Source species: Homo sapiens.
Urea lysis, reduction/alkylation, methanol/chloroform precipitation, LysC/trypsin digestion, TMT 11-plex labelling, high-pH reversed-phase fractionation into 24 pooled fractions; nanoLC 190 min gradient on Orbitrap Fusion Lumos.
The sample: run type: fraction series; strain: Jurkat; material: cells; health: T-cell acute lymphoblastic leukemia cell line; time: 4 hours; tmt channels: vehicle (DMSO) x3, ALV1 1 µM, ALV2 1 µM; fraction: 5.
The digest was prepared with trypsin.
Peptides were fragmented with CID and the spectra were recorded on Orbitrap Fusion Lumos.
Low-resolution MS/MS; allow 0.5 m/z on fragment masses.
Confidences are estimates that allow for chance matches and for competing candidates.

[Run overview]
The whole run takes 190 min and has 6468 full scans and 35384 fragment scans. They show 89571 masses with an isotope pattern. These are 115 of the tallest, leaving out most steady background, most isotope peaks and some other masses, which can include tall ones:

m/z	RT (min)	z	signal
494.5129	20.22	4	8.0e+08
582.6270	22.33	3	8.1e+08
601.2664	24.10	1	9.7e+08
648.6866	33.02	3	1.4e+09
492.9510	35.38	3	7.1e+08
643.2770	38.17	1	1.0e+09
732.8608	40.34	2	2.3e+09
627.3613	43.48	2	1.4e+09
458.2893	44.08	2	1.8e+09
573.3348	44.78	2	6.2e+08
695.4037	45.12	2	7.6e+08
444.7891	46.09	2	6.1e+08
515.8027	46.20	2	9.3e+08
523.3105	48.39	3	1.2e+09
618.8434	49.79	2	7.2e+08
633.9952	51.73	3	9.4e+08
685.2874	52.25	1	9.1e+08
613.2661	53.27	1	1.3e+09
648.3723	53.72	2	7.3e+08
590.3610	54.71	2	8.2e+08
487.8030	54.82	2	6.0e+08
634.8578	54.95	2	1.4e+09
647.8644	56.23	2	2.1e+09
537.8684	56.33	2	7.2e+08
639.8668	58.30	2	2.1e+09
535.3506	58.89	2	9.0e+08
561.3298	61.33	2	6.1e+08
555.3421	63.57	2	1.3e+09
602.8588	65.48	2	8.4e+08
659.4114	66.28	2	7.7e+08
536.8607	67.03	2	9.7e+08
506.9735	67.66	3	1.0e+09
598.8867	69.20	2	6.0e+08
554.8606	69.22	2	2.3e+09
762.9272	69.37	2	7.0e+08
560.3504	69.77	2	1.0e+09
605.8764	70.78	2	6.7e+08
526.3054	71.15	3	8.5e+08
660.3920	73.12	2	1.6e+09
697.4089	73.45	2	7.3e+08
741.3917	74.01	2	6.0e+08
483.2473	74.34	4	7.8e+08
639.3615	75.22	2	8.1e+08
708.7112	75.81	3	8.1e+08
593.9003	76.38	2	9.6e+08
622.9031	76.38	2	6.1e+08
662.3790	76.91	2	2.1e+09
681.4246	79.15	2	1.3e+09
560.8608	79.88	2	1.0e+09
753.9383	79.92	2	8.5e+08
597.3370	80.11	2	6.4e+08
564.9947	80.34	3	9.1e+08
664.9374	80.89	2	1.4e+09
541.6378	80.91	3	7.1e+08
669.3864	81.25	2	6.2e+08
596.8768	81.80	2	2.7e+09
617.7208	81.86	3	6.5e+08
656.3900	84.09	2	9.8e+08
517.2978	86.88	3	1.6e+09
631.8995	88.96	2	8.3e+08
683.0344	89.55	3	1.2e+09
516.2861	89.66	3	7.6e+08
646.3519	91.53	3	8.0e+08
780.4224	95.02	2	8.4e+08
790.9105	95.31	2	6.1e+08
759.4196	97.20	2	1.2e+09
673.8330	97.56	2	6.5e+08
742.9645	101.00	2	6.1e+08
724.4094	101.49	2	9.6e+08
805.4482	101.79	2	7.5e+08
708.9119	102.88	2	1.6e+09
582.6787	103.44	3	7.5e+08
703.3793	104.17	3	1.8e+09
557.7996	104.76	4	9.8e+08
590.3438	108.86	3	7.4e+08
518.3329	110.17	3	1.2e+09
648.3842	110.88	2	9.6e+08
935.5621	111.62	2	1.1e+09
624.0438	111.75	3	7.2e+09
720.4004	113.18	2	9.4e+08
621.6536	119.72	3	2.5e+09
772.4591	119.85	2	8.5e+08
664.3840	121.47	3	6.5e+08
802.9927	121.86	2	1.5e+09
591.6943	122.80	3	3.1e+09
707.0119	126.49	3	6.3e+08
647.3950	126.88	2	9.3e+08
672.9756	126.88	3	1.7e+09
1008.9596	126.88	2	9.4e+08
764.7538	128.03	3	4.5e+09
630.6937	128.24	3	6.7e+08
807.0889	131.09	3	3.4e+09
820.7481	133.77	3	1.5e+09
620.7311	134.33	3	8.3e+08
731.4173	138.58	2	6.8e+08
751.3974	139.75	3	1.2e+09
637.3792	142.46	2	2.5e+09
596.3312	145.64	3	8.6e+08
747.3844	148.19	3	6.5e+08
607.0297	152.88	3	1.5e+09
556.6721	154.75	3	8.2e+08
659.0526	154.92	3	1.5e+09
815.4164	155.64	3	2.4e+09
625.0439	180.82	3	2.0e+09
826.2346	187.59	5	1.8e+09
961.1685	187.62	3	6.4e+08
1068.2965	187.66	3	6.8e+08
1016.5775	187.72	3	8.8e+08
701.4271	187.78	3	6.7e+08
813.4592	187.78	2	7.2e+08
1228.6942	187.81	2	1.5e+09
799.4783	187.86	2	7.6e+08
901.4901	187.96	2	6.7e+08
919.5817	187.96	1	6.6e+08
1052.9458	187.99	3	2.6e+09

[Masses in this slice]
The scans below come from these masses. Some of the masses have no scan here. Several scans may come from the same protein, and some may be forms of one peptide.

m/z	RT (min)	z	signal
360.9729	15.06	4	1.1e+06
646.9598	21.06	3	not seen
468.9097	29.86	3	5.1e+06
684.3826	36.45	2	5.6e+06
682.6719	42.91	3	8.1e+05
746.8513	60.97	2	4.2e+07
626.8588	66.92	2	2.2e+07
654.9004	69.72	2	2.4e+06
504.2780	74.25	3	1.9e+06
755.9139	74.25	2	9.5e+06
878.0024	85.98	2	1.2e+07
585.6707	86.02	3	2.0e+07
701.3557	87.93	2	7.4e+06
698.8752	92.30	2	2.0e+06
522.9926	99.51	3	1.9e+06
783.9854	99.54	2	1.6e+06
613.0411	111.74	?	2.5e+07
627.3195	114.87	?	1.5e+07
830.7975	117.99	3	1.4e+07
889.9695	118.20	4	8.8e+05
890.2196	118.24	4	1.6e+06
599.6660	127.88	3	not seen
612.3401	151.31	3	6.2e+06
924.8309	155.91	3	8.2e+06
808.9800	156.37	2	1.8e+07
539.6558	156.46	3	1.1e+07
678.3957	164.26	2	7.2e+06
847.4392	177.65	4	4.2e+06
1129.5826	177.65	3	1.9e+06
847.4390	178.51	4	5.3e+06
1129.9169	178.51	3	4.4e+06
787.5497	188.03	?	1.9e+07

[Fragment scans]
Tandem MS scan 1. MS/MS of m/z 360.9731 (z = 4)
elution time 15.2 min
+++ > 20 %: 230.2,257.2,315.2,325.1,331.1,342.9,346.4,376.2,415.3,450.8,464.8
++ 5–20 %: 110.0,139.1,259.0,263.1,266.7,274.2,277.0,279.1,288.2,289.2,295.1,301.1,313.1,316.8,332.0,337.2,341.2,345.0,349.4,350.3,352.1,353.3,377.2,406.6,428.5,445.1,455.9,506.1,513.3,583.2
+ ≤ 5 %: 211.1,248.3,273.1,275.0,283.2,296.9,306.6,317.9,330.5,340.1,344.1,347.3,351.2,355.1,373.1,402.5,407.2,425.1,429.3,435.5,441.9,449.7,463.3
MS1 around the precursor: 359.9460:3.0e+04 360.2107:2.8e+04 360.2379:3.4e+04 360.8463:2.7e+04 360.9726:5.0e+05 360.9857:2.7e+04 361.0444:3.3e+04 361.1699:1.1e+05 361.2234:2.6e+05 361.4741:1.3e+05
Interpreted peaks:
376.2  y1 +K(tmt)
513.3  y2 +H
257.2  y2²⁺
315.2  b3²⁺ +(tmt)-RQD
415.3  b5²⁺ +IS
110.0  immonium H
377.2  y1 13C
Proposed sequence: (tmt)-RQDISVHK(tmt)
Confidence: very strong
Source protein: U3 small nucleolar ribonucleoprotein protein MPP10 (MPHOSPH10, O00566)

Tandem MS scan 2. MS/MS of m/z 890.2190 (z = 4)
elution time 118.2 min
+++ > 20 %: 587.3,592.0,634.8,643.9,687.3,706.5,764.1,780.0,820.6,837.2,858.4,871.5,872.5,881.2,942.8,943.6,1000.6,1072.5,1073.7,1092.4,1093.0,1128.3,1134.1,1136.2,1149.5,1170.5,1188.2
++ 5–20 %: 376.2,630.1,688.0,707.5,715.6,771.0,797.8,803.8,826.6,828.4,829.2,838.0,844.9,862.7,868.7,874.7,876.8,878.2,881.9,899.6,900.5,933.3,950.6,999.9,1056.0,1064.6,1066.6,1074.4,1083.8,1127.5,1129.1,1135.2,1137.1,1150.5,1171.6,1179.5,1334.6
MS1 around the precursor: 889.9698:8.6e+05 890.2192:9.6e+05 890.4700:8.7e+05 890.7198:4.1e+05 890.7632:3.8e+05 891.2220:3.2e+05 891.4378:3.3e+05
Interpreted peaks:
376.2  y1 +K(tmt)
587.3  y3 +PN
592.0  y8²⁺
706.5  y11²⁺ +GGD
764.1  y12²⁺ +N(deam)
820.6  y13²⁺ +L
942.8  y16²⁺ +SGT
999.9  y17²⁺ +N
1136.2  y20²⁺ +SGQ
803.8  y21³⁺ +H
933.3  y26³⁺
1072.5  y30³⁺
1149.5  b10
643.9  b11²⁺ +H
687.3  b12²⁺ +S
780.0  b14²⁺ +GQ
837.2  b15²⁺ +N
1073.7  b20²⁺
1188.2  b23²⁺ +GGD
950.6  b18-H2O²⁺
871.5  b16-H2O²⁺ or y14²⁺
899.6  y15²⁺ or y25³⁺
1083.8  y7 or y19-H2O²⁺
1093.0  y19²⁺ or b21-H2O²⁺
1150.5  b10 13C
Proposed sequence: (tmt)-IGVFNTSGGSHSGQNSGTLN(deam)GGDVINLRPNK(tmt) at M+1
Confidence: strong
Source protein: Ras-related protein Rab-23 (RAB23, Q9ULC3)

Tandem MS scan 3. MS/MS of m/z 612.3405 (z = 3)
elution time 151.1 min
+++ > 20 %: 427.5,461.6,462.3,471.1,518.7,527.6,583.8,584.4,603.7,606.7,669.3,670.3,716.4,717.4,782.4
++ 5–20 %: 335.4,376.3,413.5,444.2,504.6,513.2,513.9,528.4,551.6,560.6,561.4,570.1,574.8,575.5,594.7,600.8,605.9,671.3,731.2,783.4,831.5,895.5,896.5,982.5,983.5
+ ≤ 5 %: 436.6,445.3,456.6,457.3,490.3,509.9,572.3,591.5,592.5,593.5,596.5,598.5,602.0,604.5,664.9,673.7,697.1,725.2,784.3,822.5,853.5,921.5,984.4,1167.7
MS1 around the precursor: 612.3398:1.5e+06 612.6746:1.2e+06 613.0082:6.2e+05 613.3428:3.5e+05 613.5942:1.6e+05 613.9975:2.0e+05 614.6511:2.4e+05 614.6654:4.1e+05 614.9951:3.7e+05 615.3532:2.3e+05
Interpreted peaks:
444.2  y4
572.3  y5 +Q
669.3  y6 +P
335.4  y6²⁺
782.4  y7 +L
895.5  y8 +L
982.5  y9 +S
560.6  y10²⁺ +H
490.3  b2 +(tmt)-ME
716.4  b4 +LL
853.5  b5 +H
427.5  b5²⁺
471.1  b6²⁺ +S
527.6  b7²⁺ +L
583.8  b8²⁺ +L
574.8  b8-H2O²⁺
606.7  precursor-H2O³⁺
Proposed sequence: (tmt)-MELLHSLLPQGPDR
Confidence: very strong
Source protein: Probable E3 ubiquitin-protein ligase HERC1 (HERC1, Q15751)

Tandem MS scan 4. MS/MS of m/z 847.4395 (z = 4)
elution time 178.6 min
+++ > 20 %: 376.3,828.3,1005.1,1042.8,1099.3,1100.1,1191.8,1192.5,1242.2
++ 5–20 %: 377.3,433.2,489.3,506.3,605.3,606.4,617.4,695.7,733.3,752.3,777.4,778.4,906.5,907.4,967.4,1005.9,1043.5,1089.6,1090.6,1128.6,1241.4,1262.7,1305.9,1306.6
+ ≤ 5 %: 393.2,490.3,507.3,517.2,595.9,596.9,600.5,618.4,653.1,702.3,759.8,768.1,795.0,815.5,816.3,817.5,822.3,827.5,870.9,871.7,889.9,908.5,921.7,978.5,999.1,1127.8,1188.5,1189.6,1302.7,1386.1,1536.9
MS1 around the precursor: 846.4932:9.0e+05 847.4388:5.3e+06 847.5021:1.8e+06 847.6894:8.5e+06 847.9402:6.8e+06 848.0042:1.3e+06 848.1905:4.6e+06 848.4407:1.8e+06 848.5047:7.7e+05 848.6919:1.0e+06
Interpreted peaks:
376.3  y1 +K(tmt)
489.3  y2 +L
617.4  y3 +Q
777.4  y4 +C(cam)
906.5  y5 +E
595.9  y8²⁺ +GQV
702.3  b4
1042.8  b16²⁺
1099.3  b17²⁺ +L
1191.8  b19²⁺ +GQ
1241.4  b20²⁺ +V
600.5  y3-NH3
377.3  y1 13C
490.3  y2 13C
618.4  y3 13C
907.4  y5 13C
Proposed sequence: (tmt)-ETLEFADQENQVAHLELGQVEC(cam)QLK(tmt)
Confidence: very strong
Source protein: Sperm-associated antigen 5 (SPAG5, Q96R06)

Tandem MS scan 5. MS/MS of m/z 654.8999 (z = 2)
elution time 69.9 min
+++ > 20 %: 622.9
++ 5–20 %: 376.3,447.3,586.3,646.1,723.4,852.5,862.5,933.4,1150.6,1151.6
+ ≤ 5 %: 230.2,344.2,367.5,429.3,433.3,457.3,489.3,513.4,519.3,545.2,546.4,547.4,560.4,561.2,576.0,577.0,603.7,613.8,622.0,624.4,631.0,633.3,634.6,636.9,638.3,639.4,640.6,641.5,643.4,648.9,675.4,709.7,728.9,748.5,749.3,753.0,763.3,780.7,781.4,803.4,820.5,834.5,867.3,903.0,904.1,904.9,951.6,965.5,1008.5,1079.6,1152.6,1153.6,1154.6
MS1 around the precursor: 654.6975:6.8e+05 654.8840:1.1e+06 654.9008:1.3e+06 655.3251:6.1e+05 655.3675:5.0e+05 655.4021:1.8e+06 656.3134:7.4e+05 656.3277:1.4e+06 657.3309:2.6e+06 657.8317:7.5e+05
Interpreted peaks:
376.3  y1 +K(tmt)
447.3  y2 +A
560.4  y3 +I
723.4  y4 +Y
852.5  y5 +E
965.5  y6 +I
344.2  b1 +(tmt)-N
457.3  b2 +I
586.3  b3 +E
749.3  b4 +Y
862.5  b5 +I
933.4  b6 +A
646.1  precursor-H2O²⁺
561.2  y3 13C
Proposed sequence: (tmt)-NIEYIAK(tmt)
Confidence: strong
Source protein: Neuronal acetylcholine receptor subunit alpha-9 (CHRNA9, Q9UGM1)

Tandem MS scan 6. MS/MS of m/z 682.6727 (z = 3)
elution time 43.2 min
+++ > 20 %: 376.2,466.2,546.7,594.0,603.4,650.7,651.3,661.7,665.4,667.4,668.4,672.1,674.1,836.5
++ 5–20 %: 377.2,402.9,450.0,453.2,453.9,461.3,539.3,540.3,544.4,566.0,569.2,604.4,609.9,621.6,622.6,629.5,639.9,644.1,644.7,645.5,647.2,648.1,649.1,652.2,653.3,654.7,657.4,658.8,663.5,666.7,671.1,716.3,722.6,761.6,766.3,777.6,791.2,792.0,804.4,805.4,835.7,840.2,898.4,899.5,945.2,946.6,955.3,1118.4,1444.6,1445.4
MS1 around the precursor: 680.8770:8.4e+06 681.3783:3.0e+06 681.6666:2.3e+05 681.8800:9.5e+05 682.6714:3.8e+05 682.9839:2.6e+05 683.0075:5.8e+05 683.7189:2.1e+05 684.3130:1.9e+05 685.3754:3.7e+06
Interpreted peaks:
376.2  y1 +K(tmt)
539.3  y2 +Y
667.4  y3 +Q
569.2  b3 +(tmt)-NPQ
654.7  b9²⁺
450.0  b6²⁺ or y5²⁺
566.0  b8-H2O²⁺ or y7-H2O²⁺
898.4  y5 or b6
Proposed sequence: (tmt)-NPQEAESYC(cam)AQYK(tmt)
Confidence: strong
Source protein: Neuronal acetylcholine receptor subunit alpha-9 (CHRNA9, Q9UGM1)

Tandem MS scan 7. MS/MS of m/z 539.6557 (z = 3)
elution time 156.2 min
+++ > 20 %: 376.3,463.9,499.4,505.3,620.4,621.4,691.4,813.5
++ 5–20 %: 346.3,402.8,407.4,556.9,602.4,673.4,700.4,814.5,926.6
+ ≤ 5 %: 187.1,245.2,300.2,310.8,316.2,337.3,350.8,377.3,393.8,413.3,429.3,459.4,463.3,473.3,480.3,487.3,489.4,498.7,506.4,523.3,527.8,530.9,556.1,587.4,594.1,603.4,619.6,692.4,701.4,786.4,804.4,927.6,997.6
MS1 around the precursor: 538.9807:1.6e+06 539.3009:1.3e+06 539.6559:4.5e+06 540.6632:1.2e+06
Interpreted peaks:
376.3  y1 +K(tmt)
505.3  y2 +E
620.4  y3 +D
691.4  y4 +A
346.3  y4²⁺
804.4  y5 +L
402.8  y5²⁺
459.4  y6²⁺ +L
587.4  b3 +(tmt)-EDI
700.4  b4 +L
813.5  b5 +L
407.4  b5²⁺
926.6  b6 +L
463.9  b6²⁺
997.6  b7 +A
499.4  b7²⁺
556.9  b8²⁺ +D
487.3  y2-H2O
602.4  y3-H2O
673.4  y4-H2O
393.8  y5-H2O²⁺
377.3  y1 13C
506.4  y2 13C
603.4  y3-H2O 13C
692.4  y4 13C
701.4  b4 13C
814.5  b5 13C
927.6  b6 13C
Proposed sequence: (tmt)-EDILLLADEK(tmt)
Confidence: very strong
Source protein: G2 and S phase-expressed protein 1 (GTSE1, Q9NYZ3)

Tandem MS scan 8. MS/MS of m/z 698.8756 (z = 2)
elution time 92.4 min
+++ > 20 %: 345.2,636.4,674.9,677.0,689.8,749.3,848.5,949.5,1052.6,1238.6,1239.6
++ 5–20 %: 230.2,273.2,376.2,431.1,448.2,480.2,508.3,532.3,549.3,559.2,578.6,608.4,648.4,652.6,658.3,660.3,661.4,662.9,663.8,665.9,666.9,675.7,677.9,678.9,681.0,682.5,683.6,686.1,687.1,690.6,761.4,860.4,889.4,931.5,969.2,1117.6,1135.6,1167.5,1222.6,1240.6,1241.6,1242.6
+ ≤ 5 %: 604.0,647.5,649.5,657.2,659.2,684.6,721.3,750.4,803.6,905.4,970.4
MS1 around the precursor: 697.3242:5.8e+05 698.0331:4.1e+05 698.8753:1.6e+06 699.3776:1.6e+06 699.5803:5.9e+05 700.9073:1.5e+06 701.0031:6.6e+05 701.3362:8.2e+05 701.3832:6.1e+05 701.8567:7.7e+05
Interpreted peaks:
448.2  y3 +WSR
549.3  y4 +T
648.4  y5 +V
761.4  y6 +L
889.4  y7 +Q
1052.6  y8 +Y
345.2  b1 +(tmt)-D
508.3  b2 +Y
636.4  b3 +Q
749.3  b4 +L
848.5  b5 +V
949.5  b6 +T
1135.6  b7 +W
1222.6  b8 +S
431.1  y3-NH3
532.3  y4-NH3
931.5  b6-H2O
1117.6  b7-H2O
480.2  a2
608.4  a3
721.3  a4
689.8  precursor-H2O²⁺
649.5  y5 13C
750.4  b4 13C
Proposed sequence: (tmt)-DYQLVTWSR
Confidence: very strong
Source protein: GATOR2 complex protein WDR59 (WDR59, Q6PJI9)

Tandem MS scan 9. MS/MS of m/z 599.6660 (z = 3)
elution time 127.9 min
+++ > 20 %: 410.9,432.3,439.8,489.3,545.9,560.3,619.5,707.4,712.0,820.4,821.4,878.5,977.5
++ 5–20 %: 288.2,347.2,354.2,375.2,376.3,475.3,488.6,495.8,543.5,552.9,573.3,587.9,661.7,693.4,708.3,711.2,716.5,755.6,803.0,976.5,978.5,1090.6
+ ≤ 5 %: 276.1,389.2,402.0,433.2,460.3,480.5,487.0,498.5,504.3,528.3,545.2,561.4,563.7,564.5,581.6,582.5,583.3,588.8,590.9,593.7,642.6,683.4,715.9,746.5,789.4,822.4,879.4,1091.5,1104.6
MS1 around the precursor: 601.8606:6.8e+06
Interpreted peaks:
288.2  y2 +IR
375.2  y3 +S
432.3  y4 +G
560.3  y5 +Q
707.4  y6 +F
354.2  y6²⁺
820.4  y7 +I
410.9  y7²⁺
460.3  y8²⁺ +V
976.5  y9 +G
1104.6  y10 +Q
552.9  y10²⁺
693.4  b4
878.5  b6 +QG
439.8  b6²⁺
977.5  b7 +V
1090.6  b8 +I
545.9  b8²⁺
619.5  b9²⁺ +F
683.4  b10²⁺ +Q
712.0  b11²⁺ +G
755.6  b12²⁺ +S
528.3  b3-H2O
803.0  b13-H2O²⁺
433.2  y4 13C
561.4  y5 13C
708.3  y6 13C
879.4  b6 13C
978.5  b7 13C
1091.5  b8 13C
Proposed sequence: (tmt)-TNTFQGVIFQGSIR
Confidence: very strong
Source protein: Uncharacterized protein KIAA0930 (KIAA0930, Q6ICG6)

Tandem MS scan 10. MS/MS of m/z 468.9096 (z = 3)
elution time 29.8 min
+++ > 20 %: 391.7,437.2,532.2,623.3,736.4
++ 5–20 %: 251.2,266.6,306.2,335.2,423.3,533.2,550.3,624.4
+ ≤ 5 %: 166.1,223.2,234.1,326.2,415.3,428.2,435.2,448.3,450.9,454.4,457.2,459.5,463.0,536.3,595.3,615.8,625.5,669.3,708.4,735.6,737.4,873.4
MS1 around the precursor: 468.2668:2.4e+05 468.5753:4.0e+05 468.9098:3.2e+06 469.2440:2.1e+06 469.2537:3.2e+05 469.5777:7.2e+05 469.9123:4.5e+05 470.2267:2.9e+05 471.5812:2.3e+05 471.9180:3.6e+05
Interpreted peaks:
306.2  y2 +MR
435.2  y3 +E
532.2  y4 +P
266.6  y4²⁺
669.3  y5 +H
335.2  y5²⁺
391.7  y6²⁺ +I
623.3  b3 +(tmt)-YTE
736.4  b4 +I
873.4  b5 +H
437.2  b5²⁺
550.3  b7²⁺ +PE
615.8  b8²⁺ +M
463.0  precursor-H2O³⁺
533.2  y4 13C
624.4  b3 13C
737.4  b4 13C
Proposed sequence: (tmt)-YTEIHPEMR
Confidence: very strong
Source protein: ADP-ribosyl cyclase/cyclic ADP-ribose hydrolase 1 (CD38, P28907)

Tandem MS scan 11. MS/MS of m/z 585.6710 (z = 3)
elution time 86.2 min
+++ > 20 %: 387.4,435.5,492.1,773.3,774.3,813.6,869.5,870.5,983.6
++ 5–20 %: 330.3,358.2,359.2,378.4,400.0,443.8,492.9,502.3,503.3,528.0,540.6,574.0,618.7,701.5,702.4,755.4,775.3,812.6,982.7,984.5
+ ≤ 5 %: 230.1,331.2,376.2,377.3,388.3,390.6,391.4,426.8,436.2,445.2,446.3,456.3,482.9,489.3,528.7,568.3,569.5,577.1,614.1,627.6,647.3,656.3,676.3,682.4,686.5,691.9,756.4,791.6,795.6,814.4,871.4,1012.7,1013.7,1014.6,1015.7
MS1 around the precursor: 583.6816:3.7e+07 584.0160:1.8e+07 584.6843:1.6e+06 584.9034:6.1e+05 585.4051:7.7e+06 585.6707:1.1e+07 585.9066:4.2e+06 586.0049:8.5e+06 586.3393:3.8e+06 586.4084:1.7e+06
Interpreted peaks:
445.2  y4
502.3  y5 +G
676.3  y7 +SS
773.3  y8 +P
387.4  y8²⁺
443.8  y9²⁺ +L
528.0  y11²⁺ +PA
456.3  b2 +(tmt)-LL
701.5  b5 +ASS
400.0  b6²⁺ +P
869.5  b7 +A
982.7  b8 +L
492.1  b8²⁺
540.6  b9²⁺ +P
618.7  b11-H2O²⁺
435.5  b7²⁺ or y9-NH3²⁺
Proposed sequence: (tmt)-LLASSPALPSSGAQAR
Confidence: very strong
Source protein: G2 and S phase-expressed protein 1 (GTSE1, Q9NYZ3)

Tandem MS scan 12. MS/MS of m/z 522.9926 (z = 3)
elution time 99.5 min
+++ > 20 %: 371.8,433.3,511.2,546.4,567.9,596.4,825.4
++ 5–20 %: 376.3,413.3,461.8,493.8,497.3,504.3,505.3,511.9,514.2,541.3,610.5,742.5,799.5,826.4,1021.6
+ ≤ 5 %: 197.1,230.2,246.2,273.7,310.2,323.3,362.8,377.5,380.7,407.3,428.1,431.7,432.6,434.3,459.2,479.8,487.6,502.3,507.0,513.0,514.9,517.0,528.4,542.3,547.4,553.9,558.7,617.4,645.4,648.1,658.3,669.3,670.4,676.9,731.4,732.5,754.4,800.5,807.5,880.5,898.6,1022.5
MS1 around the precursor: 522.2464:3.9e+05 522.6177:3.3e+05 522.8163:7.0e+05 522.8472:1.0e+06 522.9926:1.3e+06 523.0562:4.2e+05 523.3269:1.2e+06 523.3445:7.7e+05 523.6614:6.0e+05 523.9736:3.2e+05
Interpreted peaks:
376.3  y1 +K(tmt)
433.3  y2 +G
546.4  y3 +I
273.7  y3²⁺
645.4  y4 +V
323.3  y4²⁺
742.5  y5 +P
371.8  y5²⁺
407.3  y6²⁺ +A
754.4  b5
825.4  b6 +A
413.3  b6²⁺
461.8  b7²⁺ +P
1021.6  b8 +V
511.2  b8²⁺
567.9  b9²⁺ +I
596.4  b10²⁺ +G
502.3  b8-H2O²⁺
434.3  y2 13C
547.4  y3 13C
826.4  b6 13C
1022.5  b8 13C
Proposed sequence: (tmt)-GQLPEAPVIGK(tmt)
Confidence: very strong
Source protein: Double-stranded RNA-specific adenosine deaminase (ADAR, P55265)

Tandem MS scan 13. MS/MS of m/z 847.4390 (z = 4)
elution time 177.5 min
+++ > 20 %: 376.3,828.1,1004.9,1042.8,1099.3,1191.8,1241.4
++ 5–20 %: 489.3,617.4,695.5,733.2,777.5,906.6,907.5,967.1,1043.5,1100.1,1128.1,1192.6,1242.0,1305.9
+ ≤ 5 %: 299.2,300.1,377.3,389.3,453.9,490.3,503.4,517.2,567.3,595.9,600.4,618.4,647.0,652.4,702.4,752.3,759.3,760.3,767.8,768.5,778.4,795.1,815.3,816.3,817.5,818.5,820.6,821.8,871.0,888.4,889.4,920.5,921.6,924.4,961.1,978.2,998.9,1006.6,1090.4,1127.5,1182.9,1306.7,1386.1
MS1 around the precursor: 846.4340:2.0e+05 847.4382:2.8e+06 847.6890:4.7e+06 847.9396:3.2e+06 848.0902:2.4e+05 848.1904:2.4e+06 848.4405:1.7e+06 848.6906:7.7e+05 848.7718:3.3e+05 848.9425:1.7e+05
Same precursor as scan 4. Recurring here: that scan's b19²⁺, b20²⁺, y1, y2, y3, y4, y5 and y8²⁺.
Interpreted peaks:
376.3  y1 +K(tmt)
489.3  y2 +L
617.4  y3 +Q
777.5  y4 +C(cam)
389.3  y4²⁺
906.6  y5 +E
453.9  y5²⁺
503.4  y6²⁺ +V
595.9  y8²⁺ +GQ
652.4  y9²⁺ +L
702.4  b4
920.5  b6 +FA
921.6  b14²⁺
978.2  b15²⁺ +L
1042.8  b16²⁺ +E
1099.3  b17²⁺ +L
1191.8  b19²⁺ +GQ
1241.4  b20²⁺ +V
1305.9  b21²⁺ +E
600.4  y3-NH3
888.4  y5-H2O
377.3  y1 13C
490.3  y2 13C
618.4  y3 13C
778.4  y4 13C
907.5  y5 13C
Proposed sequence: (tmt)-ETLEFADQENQVAHLELGQVEC(cam)QLK(tmt)
Confidence: very strong
Source protein: Sperm-associated antigen 5 (SPAG5, Q96R06)

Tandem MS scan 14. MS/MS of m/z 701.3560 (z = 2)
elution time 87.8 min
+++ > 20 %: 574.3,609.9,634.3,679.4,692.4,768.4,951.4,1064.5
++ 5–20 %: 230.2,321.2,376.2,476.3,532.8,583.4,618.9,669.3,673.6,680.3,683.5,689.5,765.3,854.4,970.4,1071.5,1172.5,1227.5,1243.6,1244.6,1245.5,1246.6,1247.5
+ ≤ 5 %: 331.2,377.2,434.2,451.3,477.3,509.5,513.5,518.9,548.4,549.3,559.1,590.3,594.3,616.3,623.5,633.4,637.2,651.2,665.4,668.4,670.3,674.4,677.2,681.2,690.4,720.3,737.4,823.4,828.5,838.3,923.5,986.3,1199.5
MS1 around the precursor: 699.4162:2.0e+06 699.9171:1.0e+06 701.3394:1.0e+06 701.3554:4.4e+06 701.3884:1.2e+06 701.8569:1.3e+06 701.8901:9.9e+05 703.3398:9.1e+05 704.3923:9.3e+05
Interpreted peaks:
451.3  y3 +LYR
768.4  y5 +MW
970.4  y7 +SD
1071.5  y8 +T
331.2  b1 +(tmt)-T
634.3  b4 +TSD
765.3  b5 +M
951.4  b6 +W
1064.5  b7 +L
1227.5  b8 +Y
321.2  y2-NH3
434.2  y3-NH3
616.3  b4-H2O
737.4  a5
923.5  a6
692.4  precursor-H2O²⁺
Proposed sequence: (tmt)-TTSDMWLYR
Confidence: very strong
Source protein: Probable E3 ubiquitin-protein ligase HERC1 (HERC1, Q15751)

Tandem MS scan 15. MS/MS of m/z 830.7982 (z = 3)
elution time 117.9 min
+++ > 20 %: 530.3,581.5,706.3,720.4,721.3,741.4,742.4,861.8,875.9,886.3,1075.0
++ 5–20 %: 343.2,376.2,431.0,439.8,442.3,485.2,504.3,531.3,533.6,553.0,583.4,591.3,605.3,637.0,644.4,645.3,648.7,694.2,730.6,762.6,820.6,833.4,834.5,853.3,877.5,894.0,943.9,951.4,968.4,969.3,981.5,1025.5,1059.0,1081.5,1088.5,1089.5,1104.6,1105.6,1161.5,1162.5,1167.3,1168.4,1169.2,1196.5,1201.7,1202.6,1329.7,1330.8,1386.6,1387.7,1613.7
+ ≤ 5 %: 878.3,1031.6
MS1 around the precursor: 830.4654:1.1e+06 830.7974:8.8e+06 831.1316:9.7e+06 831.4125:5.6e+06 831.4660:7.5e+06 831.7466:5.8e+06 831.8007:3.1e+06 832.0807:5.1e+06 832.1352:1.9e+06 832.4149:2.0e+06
Interpreted peaks:
376.2  y1 +K(tmt)
530.3  y3 +PG
644.4  y4 +N
741.4  y5 +P
439.8  y6²⁺ +H
504.3  y7²⁺ +E
1104.6  y8 +P
553.0  y8²⁺
1161.5  y9 +G
581.5  y9²⁺
730.6  y12²⁺ +GIQ
886.3  y15²⁺ +IPT
591.3  y15³⁺
943.9  y16²⁺ +D
1025.5  y17²⁺ +Y
1075.0  y18²⁺ +V
343.2  b1 +(tmt)-I
442.3  b2 +V
605.3  b3 +Y
720.4  b4 +D
833.4  b5 +I
1031.6  b7 +PT
1088.5  b8 +G
1201.7  b9 +I
1329.7  b10 +Q
1386.6  b11 +G
875.9  b14²⁺ +PEH
820.6  y14-H2O²⁺
531.3  y3 13C
721.3  b4 13C
1089.5  b8 13C
Proposed sequence: (tmt)-IVYDIPTGIQGPEHPNPGK(tmt)
Confidence: very strong
Source protein: E3 ubiquitin-protein ligase DTX1 (DTX1, Q86Y01)

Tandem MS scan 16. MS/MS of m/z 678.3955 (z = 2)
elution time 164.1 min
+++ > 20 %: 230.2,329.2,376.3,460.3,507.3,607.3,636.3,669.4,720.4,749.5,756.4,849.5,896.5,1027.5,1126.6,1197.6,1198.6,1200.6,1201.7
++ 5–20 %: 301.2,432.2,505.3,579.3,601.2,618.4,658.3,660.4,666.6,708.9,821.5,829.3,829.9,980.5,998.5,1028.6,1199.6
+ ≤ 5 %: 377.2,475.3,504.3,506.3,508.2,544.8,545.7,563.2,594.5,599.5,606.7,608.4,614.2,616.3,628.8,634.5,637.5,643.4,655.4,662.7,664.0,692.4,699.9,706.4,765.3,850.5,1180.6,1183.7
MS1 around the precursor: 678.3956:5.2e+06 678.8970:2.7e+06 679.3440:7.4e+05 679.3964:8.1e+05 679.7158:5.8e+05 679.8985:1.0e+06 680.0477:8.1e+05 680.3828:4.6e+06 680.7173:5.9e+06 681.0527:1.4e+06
Interpreted peaks:
376.3  y1 +K(tmt)
507.3  y2 +M
636.3  y3 +E
749.5  y4 +L
896.5  y5 +F
1027.5  y6 +M
329.2  b1 +(tmt)-V
460.3  b2 +M
607.3  b3 +F
720.4  b4 +L
849.5  b5 +E
980.5  b6 +M
618.4  y3-H2O
505.3  y6-H2O²⁺
301.2  a1
432.2  a2
579.3  a3
692.4  a4
821.5  a5
669.4  precursor-H2O²⁺
377.2  y1 13C
508.2  y2 13C
608.4  b3 13C
637.5  y3 13C
850.5  b5 13C
1028.6  y6 13C
Proposed sequence: (tmt)-VMFLEMK(tmt)
Confidence: very strong
Source protein: Sperm-associated antigen 5 (SPAG5, Q96R06)

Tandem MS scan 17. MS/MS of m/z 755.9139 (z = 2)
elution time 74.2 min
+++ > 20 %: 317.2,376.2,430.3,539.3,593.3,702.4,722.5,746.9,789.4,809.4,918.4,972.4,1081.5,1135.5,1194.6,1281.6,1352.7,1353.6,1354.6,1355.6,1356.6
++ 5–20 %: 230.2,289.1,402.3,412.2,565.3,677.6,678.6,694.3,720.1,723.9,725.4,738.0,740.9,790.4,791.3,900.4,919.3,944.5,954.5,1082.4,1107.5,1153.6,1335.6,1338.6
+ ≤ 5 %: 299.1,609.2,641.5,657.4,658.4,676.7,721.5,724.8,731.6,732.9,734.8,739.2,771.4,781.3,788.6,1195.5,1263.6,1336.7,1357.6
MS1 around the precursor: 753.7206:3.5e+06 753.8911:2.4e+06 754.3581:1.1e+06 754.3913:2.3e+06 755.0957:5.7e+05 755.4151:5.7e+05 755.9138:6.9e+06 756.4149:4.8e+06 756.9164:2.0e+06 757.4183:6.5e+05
Interpreted peaks:
376.2  y1 +K(tmt)
539.3  y2 +Y
702.4  y3 +Y
789.4  y4 +S
918.4  y5 +E
1081.5  y6 +Y
1194.6  y7 +L
317.2  b1 +(tmt)-S
430.3  b2 +L
593.3  b3 +Y
722.5  b4 +E
809.4  b5 +S
972.4  b6 +Y
1135.5  b7 +Y
771.4  y4-H2O
900.4  y5-H2O
412.2  b2-H2O
954.5  b6-H2O
289.1  a1
402.3  a2
565.3  a3
694.3  a4
781.3  a5
944.5  a6
1107.5  a7
746.9  precursor-H2O²⁺
790.4  y4 13C
919.3  y5 13C
1082.4  y6 13C
1195.5  y7 13C
Proposed sequence: (tmt)-SLYESYYK(tmt)
Confidence: very strong
Source protein: Epidermal growth factor receptor substrate 15-like 1 (EPS15L1, Q9UBC2)

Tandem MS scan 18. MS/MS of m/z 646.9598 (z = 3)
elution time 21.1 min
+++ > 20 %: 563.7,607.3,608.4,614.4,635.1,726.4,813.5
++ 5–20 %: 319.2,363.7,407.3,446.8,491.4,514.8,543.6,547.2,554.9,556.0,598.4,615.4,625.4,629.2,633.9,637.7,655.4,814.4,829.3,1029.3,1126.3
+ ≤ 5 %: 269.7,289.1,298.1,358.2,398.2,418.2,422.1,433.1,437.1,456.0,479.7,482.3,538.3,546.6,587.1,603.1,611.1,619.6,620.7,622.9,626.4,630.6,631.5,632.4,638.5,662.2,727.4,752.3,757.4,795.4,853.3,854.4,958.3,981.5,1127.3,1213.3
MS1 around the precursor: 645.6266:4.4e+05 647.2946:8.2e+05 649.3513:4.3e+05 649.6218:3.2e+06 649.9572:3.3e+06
Interpreted peaks:
289.1  y2 +NR
418.2  y3 +E
547.2  y4 +E
662.2  y5 +D
829.3  y6 +S(ph)
958.3  y7 +E
479.7  y7²⁺
1029.3  y8 +A
1126.3  y9 +P
563.7  y9²⁺
1213.3  y10 +S
607.3  y10²⁺
358.2  b1 +(tmt)-Q
655.4  b4 +PTV
726.4  b5 +A
363.7  b5²⁺
813.5  b6 +S
407.3  b6²⁺
981.5  b8 +PA
491.4  b8²⁺
514.8  y9-H3PO4²⁺
554.9  y9-H2O²⁺
538.3  b3-H2O
795.4  b6-H2O
446.8  b7-H2O²⁺
482.3  b8-H2O²⁺
752.3  b12-H2O²⁺
614.4  precursor-H3PO4³⁺
727.4  b5 13C
814.4  b6 13C
1127.3  y9 13C
Proposed sequence: (tmt)-QPTVASPAES(ph)DEENR
Confidence: very strong
Source protein: DNA-binding protein SATB1 (SATB1, Q01826)

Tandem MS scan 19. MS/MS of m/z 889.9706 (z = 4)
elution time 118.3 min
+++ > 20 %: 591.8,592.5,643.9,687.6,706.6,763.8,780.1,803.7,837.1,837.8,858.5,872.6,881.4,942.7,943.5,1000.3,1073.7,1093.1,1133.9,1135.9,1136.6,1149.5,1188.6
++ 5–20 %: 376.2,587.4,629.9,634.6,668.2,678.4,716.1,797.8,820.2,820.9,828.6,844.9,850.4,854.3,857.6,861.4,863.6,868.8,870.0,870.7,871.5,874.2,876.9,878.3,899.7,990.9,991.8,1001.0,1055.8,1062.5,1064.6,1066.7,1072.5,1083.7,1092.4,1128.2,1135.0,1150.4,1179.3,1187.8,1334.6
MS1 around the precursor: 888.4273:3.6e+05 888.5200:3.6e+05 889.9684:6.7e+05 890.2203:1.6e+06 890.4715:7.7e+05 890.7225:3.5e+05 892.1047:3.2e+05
Interpreted peaks:
376.2  y1 +K(tmt)
587.4  y3 +PN
1083.7  y7
591.8  y8²⁺ +V
706.6  y11²⁺ +GGD
942.7  y16²⁺
1000.3  y17²⁺ +N
1092.4  y19²⁺ +GQ
803.7  y21³⁺ +HS
1072.5  y30³⁺
861.4  b6
1062.5  b9 +SGG
1149.5  b10 +S
643.9  b11²⁺ +H
687.6  b12²⁺ +S
716.1  b13²⁺ +G
780.1  b14²⁺ +Q
837.1  b15²⁺ +N
1073.7  b20²⁺
899.7  y15²⁺ or y25³⁺
1064.6  y18²⁺ or b20-H2O²⁺
1150.4  b10 13C
Proposed sequence: (tmt)-IGVFNTSGGSHSGQNSGTLN(deam)GGDVINLRPNK(tmt)
Confidence: strong
Source protein: Ras-related protein Rab-23 (RAB23, Q9ULC3)

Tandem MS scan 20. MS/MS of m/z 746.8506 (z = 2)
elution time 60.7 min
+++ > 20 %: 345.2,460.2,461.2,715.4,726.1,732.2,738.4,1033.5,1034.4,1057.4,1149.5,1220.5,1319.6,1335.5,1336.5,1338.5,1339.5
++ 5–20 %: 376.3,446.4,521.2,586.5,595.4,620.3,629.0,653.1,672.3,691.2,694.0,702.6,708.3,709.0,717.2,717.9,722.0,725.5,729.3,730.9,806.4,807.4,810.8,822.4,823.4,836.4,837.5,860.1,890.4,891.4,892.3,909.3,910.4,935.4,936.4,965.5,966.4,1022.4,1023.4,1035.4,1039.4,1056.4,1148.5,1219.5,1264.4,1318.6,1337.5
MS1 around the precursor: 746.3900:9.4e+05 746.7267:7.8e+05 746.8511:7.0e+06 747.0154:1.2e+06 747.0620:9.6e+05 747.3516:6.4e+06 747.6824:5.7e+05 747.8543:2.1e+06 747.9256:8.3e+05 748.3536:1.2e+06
Interpreted peaks:
1033.5  y9
1148.5  y10 +D
345.2  b1 +(tmt)-D
460.2  b2 +D
691.2  b5 +GSS
822.4  b6 +M
909.3  b7 +S
1056.4  b8 +F
1219.5  b9 +Y
1318.6  b10 +V
891.4  b7-H2O
461.2  b2 13C
Proposed sequence: (tmt)-DDGSSMSFYVR
Confidence: very strong
Source protein: Telomeric repeat-binding factor 2-interacting protein 1 (TERF2IP, Q9NYB0)

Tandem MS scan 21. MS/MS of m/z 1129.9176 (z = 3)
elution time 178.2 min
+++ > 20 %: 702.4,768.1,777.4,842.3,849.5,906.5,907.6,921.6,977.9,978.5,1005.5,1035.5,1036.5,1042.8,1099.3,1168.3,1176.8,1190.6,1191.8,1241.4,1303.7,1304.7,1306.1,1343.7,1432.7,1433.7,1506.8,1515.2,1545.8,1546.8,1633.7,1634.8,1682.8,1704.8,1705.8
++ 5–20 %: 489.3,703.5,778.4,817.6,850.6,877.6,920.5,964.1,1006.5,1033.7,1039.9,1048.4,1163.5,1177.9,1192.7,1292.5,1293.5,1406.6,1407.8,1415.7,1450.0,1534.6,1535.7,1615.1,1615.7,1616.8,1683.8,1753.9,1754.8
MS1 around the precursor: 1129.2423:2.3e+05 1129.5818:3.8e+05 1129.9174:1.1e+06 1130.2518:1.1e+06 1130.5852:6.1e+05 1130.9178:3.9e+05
Interpreted peaks:
489.3  y2 +LK(tmt)
777.4  y4 +C(cam)Q
906.5  y5 +E
1005.5  y6 +V
1190.6  y8 +GQ
1303.7  y9 +L
1432.7  y10 +E
1545.8  y11 +L
1682.8  y12 +H
842.3  y12²⁺
1753.9  y13 +A
877.6  y13²⁺
1048.4  y16²⁺ +NQV
1176.8  y18²⁺ +QE
1343.7  y21²⁺ +FAD
1407.8  y22²⁺ +E
1515.2  y24²⁺ +TL
702.4  b4
849.5  b5 +F
920.5  b6 +A
1035.5  b7 +D
1163.5  b8 +Q
1292.5  b9 +E
1406.6  b10 +N
1534.6  b11 +Q
768.1  b11²⁺
1633.7  b12 +V
817.6  b12²⁺
1704.8  b13 +A
921.6  b14²⁺ +H
977.9  b15²⁺ +L
1042.8  b16²⁺ +E
1099.3  b17²⁺ +L
1241.4  b20²⁺ +GQV
1306.1  b21²⁺ +E
1450.0  b23²⁺ +C(cam)Q
1415.7  y10-NH3
1615.7  b12-H2O
703.5  b4 13C
778.4  y4 13C
850.6  b5 13C
1006.5  y6 13C
1036.5  b7 13C
1293.5  b9 13C
1304.7  y9 13C
1433.7  y10 13C
1535.7  b11 13C
1546.8  y11 13C
1616.8  b12-H2O 13C
1634.8  b12 13C
1683.8  y12 13C
1705.8  b13 13C
1754.8  y13 13C
Proposed sequence: (tmt)-ETLEFADQENQVAHLELGQVEC(cam)QLK(tmt) at M+1
Confidence: weak
Close rivals: (tmt)-ETLEFADQEN(deam)QVAHLELGQVEC(cam)QLK(tmt) [very weak]; (tmt)-ETLEFADQENQ(deam)VAHLELGQVEC(cam)QLK(tmt) [very weak]
The extra dalton could be deamidation or an isotope peak.
Source protein: Sperm-associated antigen 5 (SPAG5, Q96R06)

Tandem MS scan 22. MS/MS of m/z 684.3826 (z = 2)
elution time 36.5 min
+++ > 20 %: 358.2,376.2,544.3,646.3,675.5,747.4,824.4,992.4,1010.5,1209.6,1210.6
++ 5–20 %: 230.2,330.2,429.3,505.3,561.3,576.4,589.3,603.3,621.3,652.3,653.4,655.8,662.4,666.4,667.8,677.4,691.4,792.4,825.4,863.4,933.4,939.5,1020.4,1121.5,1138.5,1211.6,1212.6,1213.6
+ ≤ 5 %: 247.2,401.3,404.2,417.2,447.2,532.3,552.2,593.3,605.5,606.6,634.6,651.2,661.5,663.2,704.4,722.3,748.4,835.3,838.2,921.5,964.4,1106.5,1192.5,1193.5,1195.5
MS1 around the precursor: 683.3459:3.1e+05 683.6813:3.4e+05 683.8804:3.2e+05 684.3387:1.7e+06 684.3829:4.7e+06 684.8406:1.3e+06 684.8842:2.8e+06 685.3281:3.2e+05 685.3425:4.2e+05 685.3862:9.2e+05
Interpreted peaks:
376.2  y1 +K(tmt)
505.3  y2 +E
576.4  y3 +A
677.4  y4 +T
824.4  y5 +F
939.5  y6 +D
1010.5  y7 +A
358.2  b1 +(tmt)-Q
429.3  b2 +A
544.3  b3 +D
691.4  b4 +F
792.4  b5 +T
863.4  b6 +A
992.4  b7 +E
921.5  y6-H2O
330.2  a1
401.3  a2
964.4  a7
675.5  precursor-H2O²⁺
825.4  y5 13C
Proposed sequence: (tmt)-QADFTAEK(tmt)
Confidence: very strong
Source protein: Intracellular hyaluronan-binding protein 4 (HABP4, Q5JVS0)

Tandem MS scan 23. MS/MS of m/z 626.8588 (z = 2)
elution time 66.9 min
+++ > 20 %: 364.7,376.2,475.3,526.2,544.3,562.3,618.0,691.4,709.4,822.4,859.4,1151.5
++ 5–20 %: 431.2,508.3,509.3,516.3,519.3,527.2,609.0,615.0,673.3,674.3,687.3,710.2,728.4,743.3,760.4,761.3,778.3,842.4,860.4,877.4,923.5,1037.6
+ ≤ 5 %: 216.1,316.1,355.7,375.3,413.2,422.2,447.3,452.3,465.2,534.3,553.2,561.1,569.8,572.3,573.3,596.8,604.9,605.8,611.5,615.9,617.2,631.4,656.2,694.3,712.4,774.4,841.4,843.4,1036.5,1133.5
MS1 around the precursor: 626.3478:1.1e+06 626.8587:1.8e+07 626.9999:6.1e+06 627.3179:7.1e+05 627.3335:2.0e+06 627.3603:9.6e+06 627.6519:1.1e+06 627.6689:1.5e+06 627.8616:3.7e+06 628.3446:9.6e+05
Interpreted peaks:
376.2  y1 +K(tmt)
475.3  y2 +V
562.3  y3 +S
709.4  y4 +F
822.4  y5 +L
923.5  y6 +T
1037.6  y7 +N
519.3  y7²⁺
569.8  y8²⁺ +T
216.1  b2 +NT
431.2  b4 +NT
544.3  b5 +L
778.3  b7 +FS
877.4  b8 +V
413.2  b4-H2O
526.2  b5-H2O
673.3  b6-H2O
760.4  b7-H2O
761.3  b7-NH3
859.4  b8-H2O
516.3  a5
691.4  b6 or y4-H2O
618.0  precursor-H2O²⁺
710.2  y4 13C
860.4  b8-H2O 13C
Proposed sequence: NTNTLFSVK(tmt)
Confidence: very strong
Source protein: DNA-binding protein SATB1 (SATB1, Q01826)

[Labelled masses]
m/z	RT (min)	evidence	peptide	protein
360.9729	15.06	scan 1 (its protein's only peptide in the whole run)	(tmt)-RQDISVHK(tmt)	MPHOSPH10 (rests on one peptide)
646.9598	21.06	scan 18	(tmt)-QPTVASPAES(ph)DEENR	SATB1
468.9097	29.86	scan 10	(tmt)-YTEIHPEMR	CD38
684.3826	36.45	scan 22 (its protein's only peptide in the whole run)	(tmt)-QADFTAEK(tmt)	HABP4 (rests on one peptide)
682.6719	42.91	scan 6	(tmt)-NPQEAESYC(cam)AQYK(tmt)	CHRNA9
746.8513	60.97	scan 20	(tmt)-DDGSSMSFYVR	TERF2IP
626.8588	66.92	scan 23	NTNTLFSVK(tmt)	SATB1
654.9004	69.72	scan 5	(tmt)-NIEYIAK(tmt)	CHRNA9
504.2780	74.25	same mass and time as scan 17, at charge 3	(tmt)-SLYESYYK(tmt)	EPS15L1
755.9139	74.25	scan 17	(tmt)-SLYESYYK(tmt)	EPS15L1
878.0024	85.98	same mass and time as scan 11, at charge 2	(tmt)-LLASSPALPSSGAQAR	GTSE1
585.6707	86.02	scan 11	(tmt)-LLASSPALPSSGAQAR	GTSE1
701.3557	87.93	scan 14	(tmt)-TTSDMWLYR	HERC1
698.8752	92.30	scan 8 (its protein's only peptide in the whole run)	(tmt)-DYQLVTWSR	WDR59 (rests on one peptide)
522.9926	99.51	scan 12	(tmt)-GQLPEAPVIGK(tmt)	ADAR
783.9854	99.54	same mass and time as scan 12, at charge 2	(tmt)-GQLPEAPVIGK(tmt)	ADAR
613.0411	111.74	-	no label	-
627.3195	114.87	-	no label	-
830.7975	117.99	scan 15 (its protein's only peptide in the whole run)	(tmt)-IVYDIPTGIQGPEHPNPGK(tmt)	DTX1 (rests on one peptide)
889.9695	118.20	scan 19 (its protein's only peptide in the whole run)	(tmt)-IGVFNTSGGSHSGQNSGTLN(deam)GGDVINLRPNK(tmt)	RAB23 (rests on one peptide)
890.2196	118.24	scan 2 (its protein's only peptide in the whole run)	(tmt)-IGVFNTSGGSHSGQNSGTLN(deam)GGDVINLRPNK(tmt) at M+1	RAB23 (rests on one peptide)
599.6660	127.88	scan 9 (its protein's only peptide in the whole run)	(tmt)-TNTFQGVIFQGSIR	KIAA0930 (rests on one peptide)
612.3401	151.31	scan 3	(tmt)-MELLHSLLPQGPDR	HERC1
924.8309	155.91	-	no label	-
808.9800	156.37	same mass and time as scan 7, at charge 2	(tmt)-EDILLLADEK(tmt)	GTSE1
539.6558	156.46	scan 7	(tmt)-EDILLLADEK(tmt)	GTSE1
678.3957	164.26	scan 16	(tmt)-VMFLEMK(tmt)	SPAG5
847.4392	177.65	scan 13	(tmt)-ETLEFADQENQVAHLELGQVEC(cam)QLK(tmt)	SPAG5
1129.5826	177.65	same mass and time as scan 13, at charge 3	(tmt)-ETLEFADQENQVAHLELGQVEC(cam)QLK(tmt)	SPAG5
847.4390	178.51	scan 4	(tmt)-ETLEFADQENQVAHLELGQVEC(cam)QLK(tmt)	SPAG5
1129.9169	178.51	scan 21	(tmt)-ETLEFADQENQVAHLELGQVEC(cam)QLK(tmt) at M+1 (uncertain)	SPAG5
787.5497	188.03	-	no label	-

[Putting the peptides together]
- Scans 3 and 14: 2 peptides of Probable E3 ubiquitin-protein ligase HERC1 (HERC1, Q15751). These scans cover residues 861-874 and 2104-2112 of its 4861 residues.
- Scans 4, 13, 16 and 21: 2 peptides of Sperm-associated antigen 5 (SPAG5, Q96R06). These scans cover residues 801-825 and 1124-1130 of its 1193 residues.
- Scans 5 and 6: 2 peptides of Neuronal acetylcholine receptor subunit alpha-9 (CHRNA9, Q9UGM1). These scans cover residues 410-422 and 427-433 of its 479 residues.
- Scans 7 and 11: 2 peptides of G2 and S phase-expressed protein 1 (GTSE1, Q9NYZ3). These scans cover residues 26-35 and 183-198 of its 739 residues.
- Scans 18 and 23: 2 peptides of DNA-binding protein SATB1 (SATB1, Q01826). These scans cover residues 628-642 and 736-744 of its 763 residues.